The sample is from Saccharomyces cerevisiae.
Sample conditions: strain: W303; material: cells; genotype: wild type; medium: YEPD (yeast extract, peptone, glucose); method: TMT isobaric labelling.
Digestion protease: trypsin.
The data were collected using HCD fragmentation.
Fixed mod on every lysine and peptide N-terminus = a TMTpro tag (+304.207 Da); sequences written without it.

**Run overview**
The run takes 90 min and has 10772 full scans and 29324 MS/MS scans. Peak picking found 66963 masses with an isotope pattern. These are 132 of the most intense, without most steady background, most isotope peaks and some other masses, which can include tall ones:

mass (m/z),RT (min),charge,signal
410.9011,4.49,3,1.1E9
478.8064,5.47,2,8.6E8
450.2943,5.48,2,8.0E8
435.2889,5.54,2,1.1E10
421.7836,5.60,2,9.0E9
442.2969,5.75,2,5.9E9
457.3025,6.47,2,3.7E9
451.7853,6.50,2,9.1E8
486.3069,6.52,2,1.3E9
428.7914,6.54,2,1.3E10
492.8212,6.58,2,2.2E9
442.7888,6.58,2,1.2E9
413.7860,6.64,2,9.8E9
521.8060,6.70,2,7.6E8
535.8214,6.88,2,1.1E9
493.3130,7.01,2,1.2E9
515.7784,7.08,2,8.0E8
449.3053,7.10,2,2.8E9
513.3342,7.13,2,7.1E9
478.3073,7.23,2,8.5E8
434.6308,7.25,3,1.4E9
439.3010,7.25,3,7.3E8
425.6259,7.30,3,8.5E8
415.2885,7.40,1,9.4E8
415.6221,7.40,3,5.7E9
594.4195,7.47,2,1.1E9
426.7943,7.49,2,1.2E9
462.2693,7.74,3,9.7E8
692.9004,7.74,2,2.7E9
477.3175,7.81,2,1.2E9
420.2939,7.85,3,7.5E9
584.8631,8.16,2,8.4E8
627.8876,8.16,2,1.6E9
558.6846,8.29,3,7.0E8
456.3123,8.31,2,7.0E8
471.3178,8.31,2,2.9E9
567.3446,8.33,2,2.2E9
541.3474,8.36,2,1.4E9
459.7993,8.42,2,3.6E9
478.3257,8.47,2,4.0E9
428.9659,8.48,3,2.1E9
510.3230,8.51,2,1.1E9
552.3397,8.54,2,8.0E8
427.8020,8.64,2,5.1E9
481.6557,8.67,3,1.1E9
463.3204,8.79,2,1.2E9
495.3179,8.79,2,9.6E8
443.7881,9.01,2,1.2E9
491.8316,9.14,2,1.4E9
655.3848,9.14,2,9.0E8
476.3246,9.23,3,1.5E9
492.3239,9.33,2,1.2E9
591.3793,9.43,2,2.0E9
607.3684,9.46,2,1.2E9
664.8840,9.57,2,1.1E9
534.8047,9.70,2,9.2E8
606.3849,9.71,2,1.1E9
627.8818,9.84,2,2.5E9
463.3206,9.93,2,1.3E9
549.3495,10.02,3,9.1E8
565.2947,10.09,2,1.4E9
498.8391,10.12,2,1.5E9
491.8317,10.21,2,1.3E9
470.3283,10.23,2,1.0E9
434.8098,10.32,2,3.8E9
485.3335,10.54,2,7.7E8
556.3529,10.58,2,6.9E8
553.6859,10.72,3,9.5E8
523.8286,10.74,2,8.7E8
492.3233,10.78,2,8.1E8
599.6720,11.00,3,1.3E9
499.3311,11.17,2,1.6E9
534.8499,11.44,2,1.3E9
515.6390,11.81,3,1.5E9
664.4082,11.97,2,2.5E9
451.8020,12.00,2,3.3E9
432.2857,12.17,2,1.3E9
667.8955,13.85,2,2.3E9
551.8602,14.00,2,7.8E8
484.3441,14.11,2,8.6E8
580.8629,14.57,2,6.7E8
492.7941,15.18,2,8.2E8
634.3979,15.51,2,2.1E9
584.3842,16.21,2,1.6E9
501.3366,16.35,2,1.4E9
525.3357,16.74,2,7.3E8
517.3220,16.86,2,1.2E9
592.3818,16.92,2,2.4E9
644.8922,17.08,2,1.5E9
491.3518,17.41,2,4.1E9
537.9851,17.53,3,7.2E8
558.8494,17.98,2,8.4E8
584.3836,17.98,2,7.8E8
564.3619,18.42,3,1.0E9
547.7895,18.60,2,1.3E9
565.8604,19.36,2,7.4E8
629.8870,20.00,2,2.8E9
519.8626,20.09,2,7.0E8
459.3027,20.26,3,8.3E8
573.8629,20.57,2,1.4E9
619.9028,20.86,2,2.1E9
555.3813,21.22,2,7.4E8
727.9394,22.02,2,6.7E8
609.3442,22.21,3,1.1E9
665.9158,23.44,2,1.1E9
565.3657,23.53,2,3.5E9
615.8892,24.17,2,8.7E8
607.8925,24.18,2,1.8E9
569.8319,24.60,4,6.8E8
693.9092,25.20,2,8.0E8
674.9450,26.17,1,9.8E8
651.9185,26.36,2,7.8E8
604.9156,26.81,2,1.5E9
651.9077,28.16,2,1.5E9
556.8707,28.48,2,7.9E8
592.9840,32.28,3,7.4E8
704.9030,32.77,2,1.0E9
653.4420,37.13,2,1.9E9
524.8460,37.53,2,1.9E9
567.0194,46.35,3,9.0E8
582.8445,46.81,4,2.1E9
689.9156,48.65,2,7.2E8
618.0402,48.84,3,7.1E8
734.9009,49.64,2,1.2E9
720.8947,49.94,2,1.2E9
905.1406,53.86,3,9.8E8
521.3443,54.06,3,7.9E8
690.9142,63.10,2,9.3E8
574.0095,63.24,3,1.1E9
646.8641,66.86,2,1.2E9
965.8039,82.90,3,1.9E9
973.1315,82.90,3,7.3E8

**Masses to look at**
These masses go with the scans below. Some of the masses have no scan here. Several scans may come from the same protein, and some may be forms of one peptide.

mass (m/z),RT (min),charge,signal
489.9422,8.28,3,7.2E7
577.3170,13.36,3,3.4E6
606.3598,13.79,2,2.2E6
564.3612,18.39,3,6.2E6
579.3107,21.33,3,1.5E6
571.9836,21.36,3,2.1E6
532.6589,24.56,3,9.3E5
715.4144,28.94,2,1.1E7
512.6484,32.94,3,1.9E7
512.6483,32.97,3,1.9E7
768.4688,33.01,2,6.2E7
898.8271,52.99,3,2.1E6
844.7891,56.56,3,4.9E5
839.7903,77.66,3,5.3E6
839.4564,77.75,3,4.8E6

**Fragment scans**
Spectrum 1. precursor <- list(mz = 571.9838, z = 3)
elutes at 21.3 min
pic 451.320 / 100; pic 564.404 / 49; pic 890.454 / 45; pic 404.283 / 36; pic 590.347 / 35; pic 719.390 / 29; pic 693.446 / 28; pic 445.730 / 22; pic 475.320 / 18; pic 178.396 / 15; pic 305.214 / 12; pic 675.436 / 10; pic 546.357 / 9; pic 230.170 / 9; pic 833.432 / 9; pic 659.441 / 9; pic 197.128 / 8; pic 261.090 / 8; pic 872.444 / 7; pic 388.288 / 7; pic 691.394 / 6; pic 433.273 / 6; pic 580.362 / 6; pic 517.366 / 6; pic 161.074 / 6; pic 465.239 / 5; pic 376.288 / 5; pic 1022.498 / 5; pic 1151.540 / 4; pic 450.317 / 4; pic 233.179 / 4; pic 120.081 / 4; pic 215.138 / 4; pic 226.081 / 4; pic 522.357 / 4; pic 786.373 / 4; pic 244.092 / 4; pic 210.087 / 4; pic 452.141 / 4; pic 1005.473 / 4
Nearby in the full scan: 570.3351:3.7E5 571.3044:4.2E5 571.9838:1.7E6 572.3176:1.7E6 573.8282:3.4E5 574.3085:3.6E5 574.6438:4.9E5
Proposed sequence: VADENGMELK
Confidence: 99%
Assigned peaks:
pic 451.320 / 100 (y1); pic 564.404 / 49 (y2); pic 890.454 / 45 (b6); pic 404.283 / 36 (b1); pic 590.347 / 35 (b3); pic 719.390 / 29 (b4); pic 693.446 / 28 (y3); pic 445.730 / 22 (?); pic 475.320 / 18 (b2); pic 178.396 / 15 (?); pic 305.214 / 12 (cleaved tag); pic 675.436 / 10 (y3-H2O); pic 546.357 / 9 (?); pic 230.170 / 9 (?); pic 833.432 / 9 (b5); pic 659.441 / 9 (?); pic 197.128 / 8 (?); pic 261.090 / 8 (internal ME); pic 872.444 / 7 (b6-H2O); pic 388.288 / 7 (?); pic 691.394 / 6 (a4); pic 433.273 / 6 (?); pic 580.362 / 6 (?); pic 517.366 / 6 (?); pic 161.074 / 6 (?); pic 465.239 / 5 (?); pic 376.288 / 5 (a1); pic 1022.498 / 5 (?); pic 1151.540 / 4 (?); pic 450.317 / 4 (?); pic 233.179 / 4 (?); pic 120.081 / 4 (?); pic 215.138 / 4 (?); pic 226.081 / 4 (internal EN-H2O); pic 522.357 / 4 (?); pic 786.373 / 4 (?); pic 244.092 / 4 (internal EN); pic 210.087 / 4 (?); pic 452.141 / 4 (?); pic 1005.473 / 4 (?)

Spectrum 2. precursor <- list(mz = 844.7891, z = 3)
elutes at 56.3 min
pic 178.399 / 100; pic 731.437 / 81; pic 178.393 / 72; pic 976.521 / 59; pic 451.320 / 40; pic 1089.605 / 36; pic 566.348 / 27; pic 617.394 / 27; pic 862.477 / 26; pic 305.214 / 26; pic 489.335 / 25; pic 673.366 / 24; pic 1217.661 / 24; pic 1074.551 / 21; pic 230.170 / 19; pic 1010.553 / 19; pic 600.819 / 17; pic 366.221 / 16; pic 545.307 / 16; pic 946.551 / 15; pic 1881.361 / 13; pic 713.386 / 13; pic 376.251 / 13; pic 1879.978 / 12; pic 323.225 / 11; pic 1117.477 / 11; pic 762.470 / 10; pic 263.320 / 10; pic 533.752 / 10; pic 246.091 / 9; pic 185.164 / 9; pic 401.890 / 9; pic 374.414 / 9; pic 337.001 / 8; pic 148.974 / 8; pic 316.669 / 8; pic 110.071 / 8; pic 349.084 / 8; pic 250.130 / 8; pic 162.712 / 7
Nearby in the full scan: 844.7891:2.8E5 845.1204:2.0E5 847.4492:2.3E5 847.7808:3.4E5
Proposed sequence: ALQNMNLQQITM(+15.99)IM(+15.99)DK
Confidence: 99%
Assigned peaks:
pic 178.399 / 100 (?); pic 731.437 / 81 (b4); pic 178.393 / 72 (?); pic 976.521 / 59 (b6); pic 451.320 / 40 (y1); pic 1089.605 / 36 (b7); pic 566.348 / 27 (y2); pic 617.394 / 27 (b3); pic 862.477 / 26 (b5); pic 305.214 / 26 (cleaved tag); pic 489.335 / 25 (b2); pic 673.366 / 24 (?); pic 1217.661 / 24 (b8); pic 1074.551 / 21 (y6); pic 230.170 / 19 (?); pic 1010.553 / 19 (y6-CH4SO); pic 600.819 / 17 (?); pic 366.221 / 16 (?); pic 545.307 / 16 (?); pic 946.551 / 15 (?); pic 1881.361 / 13 (?); pic 713.386 / 13 (y3); pic 376.251 / 13 (b1); pic 1879.978 / 12 (?); pic 323.225 / 11 (?); pic 1117.477 / 11 (?); pic 762.470 / 10 (y4-CH4SO); pic 263.320 / 10 (?); pic 533.752 / 10 (?); pic 246.091 / 9 (internal NM); pic 185.164 / 9 (?); pic 401.890 / 9 (?); pic 374.414 / 9 (?); pic 337.001 / 8 (?); pic 148.974 / 8 (?); pic 316.669 / 8 (?); pic 110.071 / 8 (?); pic 349.084 / 8 (?); pic 250.130 / 8 (?); pic 162.712 / 7 (?)

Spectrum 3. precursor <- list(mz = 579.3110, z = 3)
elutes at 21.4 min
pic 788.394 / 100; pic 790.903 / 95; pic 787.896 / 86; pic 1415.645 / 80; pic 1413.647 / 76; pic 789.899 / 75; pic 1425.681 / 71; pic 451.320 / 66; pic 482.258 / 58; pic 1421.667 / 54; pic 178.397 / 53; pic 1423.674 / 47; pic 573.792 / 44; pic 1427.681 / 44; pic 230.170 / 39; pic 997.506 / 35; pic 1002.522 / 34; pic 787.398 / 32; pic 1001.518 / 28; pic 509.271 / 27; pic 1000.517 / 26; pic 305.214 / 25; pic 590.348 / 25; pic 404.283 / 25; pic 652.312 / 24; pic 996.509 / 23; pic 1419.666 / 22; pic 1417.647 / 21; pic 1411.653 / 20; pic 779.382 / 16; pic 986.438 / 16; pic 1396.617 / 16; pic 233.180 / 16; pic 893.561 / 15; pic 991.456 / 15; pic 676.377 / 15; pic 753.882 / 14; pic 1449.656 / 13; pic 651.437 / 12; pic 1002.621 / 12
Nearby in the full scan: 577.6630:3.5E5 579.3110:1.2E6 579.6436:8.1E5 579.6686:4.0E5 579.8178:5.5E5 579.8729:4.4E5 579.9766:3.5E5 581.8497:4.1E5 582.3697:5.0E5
Proposed sequence: VADENGMELK with a sodium ion in place of a proton (+21.982 Da); the site is not settled
Confidence: 35%
Assigned peaks:
pic 788.394 / 100 (?); pic 790.903 / 95 (?); pic 787.896 / 86 (?); pic 1415.645 / 80 (?); pic 1413.647 / 76 (?); pic 789.899 / 75 (?); pic 1425.681 / 71 (?); pic 451.320 / 66 (y1); pic 482.258 / 58 (?); pic 1421.667 / 54 (?); pic 178.397 / 53 (?); pic 1423.674 / 47 (?); pic 573.792 / 44 (y7(2+)); pic 1427.681 / 44 (?); pic 230.170 / 39 (?); pic 997.506 / 35 (?); pic 1002.522 / 34 (y6-NH3 M+2); pic 787.398 / 32 (?); pic 1001.518 / 28 (y6-NH3 M+1); pic 509.271 / 27 (y6(2+)); pic 1000.517 / 26 (y6-NH3); pic 305.214 / 25 (cleaved tag); pic 590.348 / 25 (b3); pic 404.283 / 25 (b1); pic 652.312 / 24 (?); pic 996.509 / 23 (?); pic 1419.666 / 22 (?); pic 1417.647 / 21 (?); pic 1411.653 / 20 (?); pic 779.382 / 16 (?); pic 986.438 / 16 (?); pic 1396.617 / 16 (?); pic 233.180 / 16 (?); pic 893.561 / 15 (?); pic 991.456 / 15 (?); pic 676.377 / 15 (?); pic 753.882 / 14 (?); pic 1449.656 / 13 (?); pic 651.437 / 12 (?); pic 1002.621 / 12 (?)

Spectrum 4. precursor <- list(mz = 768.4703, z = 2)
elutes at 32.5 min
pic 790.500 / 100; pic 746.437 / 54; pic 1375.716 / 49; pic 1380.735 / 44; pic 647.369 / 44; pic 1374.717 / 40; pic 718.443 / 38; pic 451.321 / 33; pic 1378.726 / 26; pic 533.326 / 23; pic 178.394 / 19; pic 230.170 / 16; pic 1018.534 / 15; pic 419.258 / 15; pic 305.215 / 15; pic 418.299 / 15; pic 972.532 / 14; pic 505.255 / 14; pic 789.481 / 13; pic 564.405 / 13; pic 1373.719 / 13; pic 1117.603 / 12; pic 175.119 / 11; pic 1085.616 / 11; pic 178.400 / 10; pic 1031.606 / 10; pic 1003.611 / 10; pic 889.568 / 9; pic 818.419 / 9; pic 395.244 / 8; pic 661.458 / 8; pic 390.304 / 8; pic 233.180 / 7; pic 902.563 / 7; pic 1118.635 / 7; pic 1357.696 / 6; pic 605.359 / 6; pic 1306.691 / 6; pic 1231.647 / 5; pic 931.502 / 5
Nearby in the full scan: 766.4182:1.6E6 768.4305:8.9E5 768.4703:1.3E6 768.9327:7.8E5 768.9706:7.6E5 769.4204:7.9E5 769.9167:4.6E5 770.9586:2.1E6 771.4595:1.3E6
Proposed sequence: LDNVPEIK
Confidence: 99%
Assigned peaks:
pic 790.500 / 100 (y4); pic 746.437 / 54 (b4); pic 1375.716 / 49 (?); pic 1380.735 / 44 (?); pic 647.369 / 44 (b3); pic 1374.717 / 40 (?); pic 718.443 / 38 (?); pic 451.321 / 33 (y1); pic 1378.726 / 26 (?); pic 533.326 / 23 (b2); pic 178.394 / 19 (?); pic 230.170 / 16 (?); pic 1018.534 / 15 (?); pic 419.258 / 15 (?); pic 305.215 / 15 (cleaved tag); pic 418.299 / 15 (b1); pic 972.532 / 14 (b6); pic 505.255 / 14 (?); pic 789.481 / 13 (?); pic 564.405 / 13 (y2); pic 1373.719 / 13 (?); pic 1117.603 / 12 (?); pic 175.119 / 11 (?); pic 1085.616 / 11 (b7); pic 178.400 / 10 (?); pic 1031.606 / 10 (?); pic 1003.611 / 10 (y6); pic 889.568 / 9 (y5); pic 818.419 / 9 (?); pic 395.244 / 8 (?); pic 661.458 / 8 (?); pic 390.304 / 8 (a1); pic 233.180 / 7 (?); pic 902.563 / 7 (?); pic 1118.635 / 7 (y7); pic 1357.696 / 6 (?); pic 605.359 / 6 (?); pic 1306.691 / 6 (?); pic 1231.647 / 5 (?); pic 931.502 / 5 (?)
Probable co-eluting peptide: NVSLAIEMAQR (2+, m/z 768.43): y1 175.119, y4 505.255, b3 605.359, b4 718.443, b5 789.481, y7 818.419, b6 902.563, y8 931.502, y9 1018.534, b7 1031.606, y10 1117.603

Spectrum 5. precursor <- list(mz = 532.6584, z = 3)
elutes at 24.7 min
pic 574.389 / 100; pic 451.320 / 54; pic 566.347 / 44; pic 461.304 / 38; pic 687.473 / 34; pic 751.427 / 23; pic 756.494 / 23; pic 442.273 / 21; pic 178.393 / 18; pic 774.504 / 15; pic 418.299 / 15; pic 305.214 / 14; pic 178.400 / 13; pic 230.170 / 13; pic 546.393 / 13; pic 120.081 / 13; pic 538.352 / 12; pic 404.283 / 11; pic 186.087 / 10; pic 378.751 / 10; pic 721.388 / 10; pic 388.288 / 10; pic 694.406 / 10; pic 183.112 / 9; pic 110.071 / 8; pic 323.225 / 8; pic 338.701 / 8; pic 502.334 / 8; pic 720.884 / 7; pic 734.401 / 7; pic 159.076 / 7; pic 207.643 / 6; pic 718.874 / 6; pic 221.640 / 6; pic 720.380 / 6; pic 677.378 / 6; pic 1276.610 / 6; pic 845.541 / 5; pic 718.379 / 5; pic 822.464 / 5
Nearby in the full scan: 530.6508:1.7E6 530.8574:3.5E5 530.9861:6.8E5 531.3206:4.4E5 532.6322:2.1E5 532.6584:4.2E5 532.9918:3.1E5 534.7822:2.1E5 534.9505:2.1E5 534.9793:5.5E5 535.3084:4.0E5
Proposed sequence: VGIISAGQDK
Confidence: 99%
Assigned peaks:
pic 574.389 / 100 (b3); pic 451.320 / 54 (y1); pic 566.347 / 44 (y2); pic 461.304 / 38 (b2); pic 687.473 / 34 (b4); pic 751.427 / 23 (y4); pic 756.494 / 23 (b5-H2O); pic 442.273 / 21 (?); pic 178.393 / 18 (?); pic 774.504 / 15 (b5); pic 418.299 / 15 (?); pic 305.214 / 14 (cleaved tag); pic 178.400 / 13 (?); pic 230.170 / 13 (?); pic 546.393 / 13 (a3); pic 120.081 / 13 (?); pic 538.352 / 12 (?); pic 404.283 / 11 (b1); pic 186.087 / 10 (internal GQ); pic 378.751 / 10 (?); pic 721.388 / 10 (?); pic 388.288 / 10 (?); pic 694.406 / 10 (y3); pic 183.112 / 9 (?); pic 110.071 / 8 (?); pic 323.225 / 8 (?); pic 338.701 / 8 (y3-H2O(2+)); pic 502.334 / 8 (?); pic 720.884 / 7 (?); pic 734.401 / 7 (y4-NH3); pic 159.076 / 7 (internal SA); pic 207.643 / 6 (?); pic 718.874 / 6 (?); pic 221.640 / 6 (?); pic 720.380 / 6 (?); pic 677.378 / 6 (y3-NH3); pic 1276.610 / 6 (?); pic 845.541 / 5 (b6); pic 718.379 / 5 (?); pic 822.464 / 5 (y5)

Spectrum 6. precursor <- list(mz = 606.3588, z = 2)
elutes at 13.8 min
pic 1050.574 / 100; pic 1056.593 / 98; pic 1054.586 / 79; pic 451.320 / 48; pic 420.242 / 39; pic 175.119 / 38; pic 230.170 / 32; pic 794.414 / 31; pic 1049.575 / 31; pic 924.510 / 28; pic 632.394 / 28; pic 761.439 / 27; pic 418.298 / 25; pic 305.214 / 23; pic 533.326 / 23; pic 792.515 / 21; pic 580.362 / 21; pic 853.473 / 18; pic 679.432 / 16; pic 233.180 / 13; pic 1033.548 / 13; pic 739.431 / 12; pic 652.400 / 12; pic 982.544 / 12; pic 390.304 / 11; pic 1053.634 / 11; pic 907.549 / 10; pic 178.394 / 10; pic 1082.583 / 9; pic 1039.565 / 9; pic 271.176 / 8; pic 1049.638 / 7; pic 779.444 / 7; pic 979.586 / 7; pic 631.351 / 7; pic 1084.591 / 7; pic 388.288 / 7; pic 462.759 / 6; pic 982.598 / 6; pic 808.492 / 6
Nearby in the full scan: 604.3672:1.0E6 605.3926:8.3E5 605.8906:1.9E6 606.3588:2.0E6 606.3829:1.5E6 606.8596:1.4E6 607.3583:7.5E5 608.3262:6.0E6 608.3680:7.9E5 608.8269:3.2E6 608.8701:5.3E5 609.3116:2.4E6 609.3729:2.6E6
Proposed sequence: IYASNAIR
Confidence: 99%
Assigned peaks:
pic 1050.574 / 100 (?); pic 1056.593 / 98 (?); pic 1054.586 / 79 (?); pic 451.320 / 48 (?); pic 420.242 / 39 (?); pic 175.119 / 38 (y1); pic 230.170 / 32 (?); pic 794.414 / 31 (y7); pic 1049.575 / 31 (?); pic 924.510 / 28 (b6); pic 632.394 / 28 (?); pic 761.439 / 27 (?); pic 418.298 / 25 (b1); pic 305.214 / 23 (cleaved tag); pic 533.326 / 23 (?); pic 792.515 / 21 (?); pic 580.362 / 21 (?); pic 853.473 / 18 (b5); pic 679.432 / 16 (?); pic 233.180 / 13 (?); pic 1033.548 / 13 (?); pic 739.431 / 12 (b4); pic 652.400 / 12 (b3); pic 982.544 / 12 (?); pic 390.304 / 11 (a1); pic 1053.634 / 11 (?); pic 907.549 / 10 (?); pic 178.394 / 10 (?); pic 1082.583 / 9 (?); pic 1039.565 / 9 (?); pic 271.176 / 8 (y2-NH3); pic 1049.638 / 7 (?); pic 779.444 / 7 (?); pic 979.586 / 7 (?); pic 631.351 / 7 (y6); pic 1084.591 / 7 (?); pic 388.288 / 7 (?); pic 462.759 / 6 (?); pic 982.598 / 6 (?); pic 808.492 / 6 (?)

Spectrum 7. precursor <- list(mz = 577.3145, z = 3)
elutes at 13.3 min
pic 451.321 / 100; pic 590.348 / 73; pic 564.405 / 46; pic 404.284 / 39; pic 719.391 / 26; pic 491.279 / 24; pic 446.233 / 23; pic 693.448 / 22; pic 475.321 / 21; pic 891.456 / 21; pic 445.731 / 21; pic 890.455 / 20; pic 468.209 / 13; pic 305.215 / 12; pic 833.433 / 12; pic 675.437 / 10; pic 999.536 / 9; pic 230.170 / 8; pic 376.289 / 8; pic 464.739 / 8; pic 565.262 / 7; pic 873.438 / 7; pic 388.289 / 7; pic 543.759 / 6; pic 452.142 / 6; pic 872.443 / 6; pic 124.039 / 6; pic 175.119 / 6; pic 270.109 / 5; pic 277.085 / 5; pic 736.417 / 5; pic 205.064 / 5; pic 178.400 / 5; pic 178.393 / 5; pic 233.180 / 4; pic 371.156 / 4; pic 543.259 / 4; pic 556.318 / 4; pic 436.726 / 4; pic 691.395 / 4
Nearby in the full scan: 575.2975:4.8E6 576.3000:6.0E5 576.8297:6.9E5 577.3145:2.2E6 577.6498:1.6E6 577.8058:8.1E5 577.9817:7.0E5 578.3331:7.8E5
Compared with scan 1, the neutral mass is about 15.99 Da heavier. The peaks in common include that scan's b2, b3, b4, b5, b6, y1, y2 and y3.
Proposed sequence: VADENGM(+15.99)ELK
Confidence: 99%
Assigned peaks:
pic 451.321 / 100 (y1); pic 590.348 / 73 (b3); pic 564.405 / 46 (y2); pic 404.284 / 39 (b1); pic 719.391 / 26 (b4); pic 491.279 / 24 (?); pic 446.233 / 23 (?); pic 693.448 / 22 (y3); pic 475.321 / 21 (b2); pic 891.456 / 21 (b6 M+1); pic 445.731 / 21 (?); pic 890.455 / 20 (b6); pic 468.209 / 13 (?); pic 305.215 / 12 (cleaved tag); pic 833.433 / 12 (b5); pic 675.437 / 10 (y3-H2O); pic 999.536 / 9 (?); pic 230.170 / 8 (?); pic 376.289 / 8 (a1); pic 464.739 / 8 (?); pic 565.262 / 7 (?); pic 873.438 / 7 (?); pic 388.289 / 7 (?); pic 543.759 / 6 (?); pic 452.142 / 6 (?); pic 872.443 / 6 (b6-H2O); pic 124.039 / 6 (?); pic 175.119 / 6 (?); pic 270.109 / 5 (?); pic 277.085 / 5 (internal M(+15.99)E); pic 736.417 / 5 (?); pic 205.064 / 5 (internal GM(+15.99)); pic 178.400 / 5 (?); pic 178.393 / 5 (?); pic 233.180 / 4 (?); pic 371.156 / 4 (?); pic 543.259 / 4 (?); pic 556.318 / 4 (?); pic 436.726 / 4 (?); pic 691.395 / 4 (a4)

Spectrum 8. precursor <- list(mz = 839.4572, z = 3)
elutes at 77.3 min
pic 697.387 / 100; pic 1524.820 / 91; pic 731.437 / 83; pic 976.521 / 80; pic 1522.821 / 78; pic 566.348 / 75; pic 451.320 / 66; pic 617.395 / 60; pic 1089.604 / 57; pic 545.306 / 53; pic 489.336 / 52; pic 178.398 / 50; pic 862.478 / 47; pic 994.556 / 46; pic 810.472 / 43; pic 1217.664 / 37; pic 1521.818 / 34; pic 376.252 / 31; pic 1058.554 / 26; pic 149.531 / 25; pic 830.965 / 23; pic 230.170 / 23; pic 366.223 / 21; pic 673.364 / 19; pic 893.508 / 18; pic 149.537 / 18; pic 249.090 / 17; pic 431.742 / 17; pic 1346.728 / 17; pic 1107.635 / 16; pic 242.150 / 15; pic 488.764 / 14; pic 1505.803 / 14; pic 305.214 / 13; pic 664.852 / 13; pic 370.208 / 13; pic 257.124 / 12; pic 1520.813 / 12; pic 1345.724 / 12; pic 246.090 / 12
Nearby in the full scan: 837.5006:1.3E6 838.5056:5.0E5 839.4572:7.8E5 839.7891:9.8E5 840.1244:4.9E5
Relative to scan 2, the neutral mass is about 16.00 Da lighter. Shared peaks include scan 2's b3, b4, b5, b6, b7, b8, y1 and y2. Shifted by that mass: that scan's y3 to 697.387, y6 to 1058.554.
Proposed sequence: ALQNMNLQQITM(+15.99)IMDK
Confidence: 99%
Assigned peaks:
pic 697.387 / 100 (y3); pic 1524.820 / 91 (?); pic 731.437 / 83 (b4); pic 976.521 / 80 (b6); pic 1522.821 / 78 (y10-H2O); pic 566.348 / 75 (y2); pic 451.320 / 66 (y1); pic 617.395 / 60 (b3); pic 1089.604 / 57 (b7); pic 545.306 / 53 (?); pic 489.336 / 52 (b2); pic 178.398 / 50 (?); pic 862.478 / 47 (b5); pic 994.556 / 46 (y6-CH4SO); pic 810.472 / 43 (y4); pic 1217.664 / 37 (b8); pic 1521.818 / 34 (?); pic 376.252 / 31 (b1); pic 1058.554 / 26 (y6); pic 149.531 / 25 (?); pic 830.965 / 23 (?); pic 230.170 / 23 (?); pic 366.223 / 21 (?); pic 673.364 / 19 (?); pic 893.508 / 18 (y5-CH4SO); pic 149.537 / 18 (?); pic 249.090 / 17 (internal TM(+15.99)); pic 431.742 / 17 (?); pic 1346.728 / 17 (b9 M+1); pic 1107.635 / 16 (y7-CH4SO); pic 242.150 / 15 (internal LQ); pic 488.764 / 14 (?); pic 1505.803 / 14 (?); pic 305.214 / 13 (cleaved tag); pic 664.852 / 13 (?); pic 370.208 / 13 (internal LQQ); pic 257.124 / 12 (internal QQ); pic 1520.813 / 12 (?); pic 1345.724 / 12 (b9); pic 246.090 / 12 (internal NM)

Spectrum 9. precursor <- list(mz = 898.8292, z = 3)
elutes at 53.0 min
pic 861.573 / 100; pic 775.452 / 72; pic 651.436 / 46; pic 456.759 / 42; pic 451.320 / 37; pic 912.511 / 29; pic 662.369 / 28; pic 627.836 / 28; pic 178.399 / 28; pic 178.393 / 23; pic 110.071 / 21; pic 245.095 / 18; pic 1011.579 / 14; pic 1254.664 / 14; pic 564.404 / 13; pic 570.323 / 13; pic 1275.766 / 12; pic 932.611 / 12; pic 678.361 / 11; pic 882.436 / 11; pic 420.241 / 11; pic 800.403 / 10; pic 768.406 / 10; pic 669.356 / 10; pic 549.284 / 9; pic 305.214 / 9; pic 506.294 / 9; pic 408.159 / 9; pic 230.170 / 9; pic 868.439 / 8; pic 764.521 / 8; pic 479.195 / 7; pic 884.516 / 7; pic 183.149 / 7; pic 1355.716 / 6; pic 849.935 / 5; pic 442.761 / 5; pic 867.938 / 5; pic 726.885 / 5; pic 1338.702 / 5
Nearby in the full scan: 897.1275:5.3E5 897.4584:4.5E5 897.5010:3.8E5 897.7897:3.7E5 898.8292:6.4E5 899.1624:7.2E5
Proposed sequence: DELLHVQDTPM(+15.99)YAPISLK
Confidence: 99%
Assigned peaks:
pic 861.573 / 100 (y5); pic 775.452 / 72 (b4); pic 651.436 / 46 (y3); pic 456.759 / 42 (b5(2+)); pic 451.320 / 37 (y1); pic 912.511 / 29 (b5); pic 662.369 / 28 (b3); pic 627.836 / 28 (b8(2+)); pic 178.399 / 28 (?); pic 178.393 / 23 (?); pic 110.071 / 21 (H immonium); pic 245.095 / 18 (internal PM(+15.99)); pic 1011.579 / 14 (b6); pic 1254.664 / 14 (b8); pic 564.404 / 13 (y2); pic 570.323 / 13 (b7(2+)); pic 1275.766 / 12 (y9-CH4SO); pic 932.611 / 12 (y6); pic 678.361 / 11 (b9(2+)); pic 882.436 / 11 (?); pic 420.241 / 11 (b1); pic 800.403 / 10 (b11(2+)); pic 768.406 / 10 (?); pic 669.356 / 10 (b9-H2O(2+)); pic 549.284 / 9 (b2); pic 305.214 / 9 (cleaved tag); pic 506.294 / 9 (b6(2+)); pic 408.159 / 9 (internal PM(+15.99)Y); pic 230.170 / 9 (?); pic 868.439 / 8 (?); pic 764.521 / 8 (y4); pic 479.195 / 7 (internal PM(+15.99)YA); pic 884.516 / 7 (a5); pic 183.149 / 7 (?); pic 1355.716 / 6 (b9); pic 849.935 / 5 (?); pic 442.761 / 5 (?); pic 867.938 / 5 (?); pic 726.885 / 5 (b10(2+)); pic 1338.702 / 5 (?)

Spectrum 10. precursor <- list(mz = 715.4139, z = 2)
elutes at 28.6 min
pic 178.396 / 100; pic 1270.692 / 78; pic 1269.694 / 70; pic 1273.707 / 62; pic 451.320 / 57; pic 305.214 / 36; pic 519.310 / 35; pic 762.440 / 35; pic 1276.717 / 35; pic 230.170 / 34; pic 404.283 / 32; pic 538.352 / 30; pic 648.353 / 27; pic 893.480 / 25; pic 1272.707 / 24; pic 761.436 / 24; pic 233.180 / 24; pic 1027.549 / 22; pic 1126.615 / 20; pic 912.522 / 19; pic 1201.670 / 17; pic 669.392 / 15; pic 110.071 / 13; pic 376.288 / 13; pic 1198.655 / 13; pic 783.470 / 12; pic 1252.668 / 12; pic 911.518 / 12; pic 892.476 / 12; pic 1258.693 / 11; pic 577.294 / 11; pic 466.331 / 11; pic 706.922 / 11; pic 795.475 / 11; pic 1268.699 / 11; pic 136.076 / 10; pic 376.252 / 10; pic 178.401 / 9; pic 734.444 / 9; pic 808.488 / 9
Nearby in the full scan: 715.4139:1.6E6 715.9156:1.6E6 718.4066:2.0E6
Proposed sequence: VDELMSK
Confidence: 99%
Assigned peaks:
pic 178.396 / 100 (?); pic 1270.692 / 78 (?); pic 1269.694 / 70 (?); pic 1273.707 / 62 (?); pic 451.320 / 57 (y1); pic 305.214 / 36 (cleaved tag); pic 519.310 / 35 (b2); pic 762.440 / 35 (?); pic 1276.717 / 35 (?); pic 230.170 / 34 (?); pic 404.283 / 32 (b1); pic 538.352 / 30 (y2); pic 648.353 / 27 (b3); pic 893.480 / 25 (?); pic 1272.707 / 24 (?); pic 761.436 / 24 (b4); pic 233.180 / 24 (?); pic 1027.549 / 22 (?); pic 1126.615 / 20 (?); pic 912.522 / 19 (?); pic 1201.670 / 17 (?); pic 669.392 / 15 (y3); pic 110.071 / 13 (?); pic 376.288 / 13 (a1); pic 1198.655 / 13 (?); pic 783.470 / 12 (?); pic 1252.668 / 12 (?); pic 911.518 / 12 (y5); pic 892.476 / 12 (b5); pic 1258.693 / 11 (?); pic 577.294 / 11 (?); pic 466.331 / 11 (?); pic 706.922 / 11 (?); pic 795.475 / 11 (?); pic 1268.699 / 11 (?); pic 136.076 / 10 (?); pic 376.252 / 10 (?); pic 178.401 / 9 (?); pic 734.444 / 9 (?); pic 808.488 / 9 (?)

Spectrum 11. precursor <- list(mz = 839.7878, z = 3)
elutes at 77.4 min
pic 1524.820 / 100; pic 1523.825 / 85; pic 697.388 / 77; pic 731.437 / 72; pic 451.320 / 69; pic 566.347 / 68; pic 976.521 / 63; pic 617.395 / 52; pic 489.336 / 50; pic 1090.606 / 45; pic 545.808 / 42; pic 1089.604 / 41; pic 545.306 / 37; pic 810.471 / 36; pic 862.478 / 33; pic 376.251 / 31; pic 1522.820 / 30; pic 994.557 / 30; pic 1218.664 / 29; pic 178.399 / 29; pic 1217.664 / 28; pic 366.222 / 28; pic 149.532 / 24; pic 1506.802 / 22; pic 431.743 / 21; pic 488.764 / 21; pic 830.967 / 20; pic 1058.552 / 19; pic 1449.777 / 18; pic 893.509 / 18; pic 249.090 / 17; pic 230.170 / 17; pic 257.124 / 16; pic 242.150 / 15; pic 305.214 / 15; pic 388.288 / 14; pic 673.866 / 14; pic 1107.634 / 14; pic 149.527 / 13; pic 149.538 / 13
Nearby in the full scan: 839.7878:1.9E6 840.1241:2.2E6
Proposed sequence: ALQNMNLQQITM(+15.99)IMDK isolated at M+1
Confidence: 80%
Runners-up: ALQNMNLQQ(+0.98)ITM(+15.99)IMDK [15%]
Either deamidation, or the instrument picked a heavier isotope.
Assigned peaks for the first candidate:
pic 1524.820 / 100 (y10-NH3 M+1); pic 1523.825 / 85 (y10-NH3); pic 697.388 / 77 (y3); pic 731.437 / 72 (b4); pic 451.320 / 69 (y1); pic 566.347 / 68 (y2); pic 976.521 / 63 (b6); pic 617.395 / 52 (b3); pic 489.336 / 50 (b2); pic 1090.606 / 45 (b7 M+1); pic 545.808 / 42 (?); pic 1089.604 / 41 (b7); pic 545.306 / 37 (?); pic 810.471 / 36 (y4); pic 862.478 / 33 (b5); pic 376.251 / 31 (b1); pic 1522.820 / 30 (y10-H2O); pic 994.557 / 30 (y6-CH4SO); pic 1218.664 / 29 (b8 M+1); pic 178.399 / 29 (?); pic 1217.664 / 28 (b8); pic 366.222 / 28 (?); pic 149.532 / 24 (?); pic 1506.802 / 22 (?); pic 431.743 / 21 (?); pic 488.764 / 21 (?); pic 830.967 / 20 (?); pic 1058.552 / 19 (y6); pic 1449.777 / 18 (?); pic 893.509 / 18 (y5-CH4SO); pic 249.090 / 17 (internal TM(+15.99)); pic 230.170 / 17 (?); pic 257.124 / 16 (internal QQ); pic 242.150 / 15 (internal LQ); pic 305.214 / 15 (cleaved tag); pic 388.288 / 14 (?); pic 673.866 / 14 (?); pic 1107.634 / 14 (y7-CH4SO); pic 149.527 / 13 (?); pic 149.538 / 13 (?)

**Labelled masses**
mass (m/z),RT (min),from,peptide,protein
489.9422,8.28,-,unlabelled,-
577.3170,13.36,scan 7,VADENGM(+15.99)ELK,DID2
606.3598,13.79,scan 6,IYASNAIR,DID2
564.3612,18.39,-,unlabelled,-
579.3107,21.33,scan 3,"VADENGMELK plus a sodium ion in place of a proton (+21.982 Da), site not determined (only a guess)","DID2, if the peptide is right"
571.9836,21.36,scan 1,VADENGMELK,DID2
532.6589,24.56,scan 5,VGIISAGQDK,YTM1
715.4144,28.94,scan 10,VDELMSK,DID2
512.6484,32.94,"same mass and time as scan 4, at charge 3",LDNVPEIK,DID2
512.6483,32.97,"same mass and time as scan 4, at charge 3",LDNVPEIK,DID2
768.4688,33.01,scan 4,LDNVPEIK,DID2
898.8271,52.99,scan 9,DELLHVQDTPM(+15.99)YAPISLK,YTM1
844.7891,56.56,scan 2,ALQNMNLQQITM(+15.99)IM(+15.99)DK,DID2
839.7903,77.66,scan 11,ALQNMNLQQITM(+15.99)IMDK isolated at M+1 (uncertain),DID2
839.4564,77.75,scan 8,ALQNMNLQQITM(+15.99)IMDK,DID2

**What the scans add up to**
- Scans 1, 2, 4, 6, 7, 8, 10 and 11: 5 peptides of Vacuolar protein-sorting-associated protein 46 (DID2, P69771). These scans cover residues 54-61, 106-121, 153-169 and 174-181 of its 204 residues. Scan 3 may belong here too.
- Scans 5 and 9: 2 peptides of Ribosome biogenesis protein YTM1 (YTM1, Q12024). These scans cover residues 18-35 and 438-447 of its 460 residues.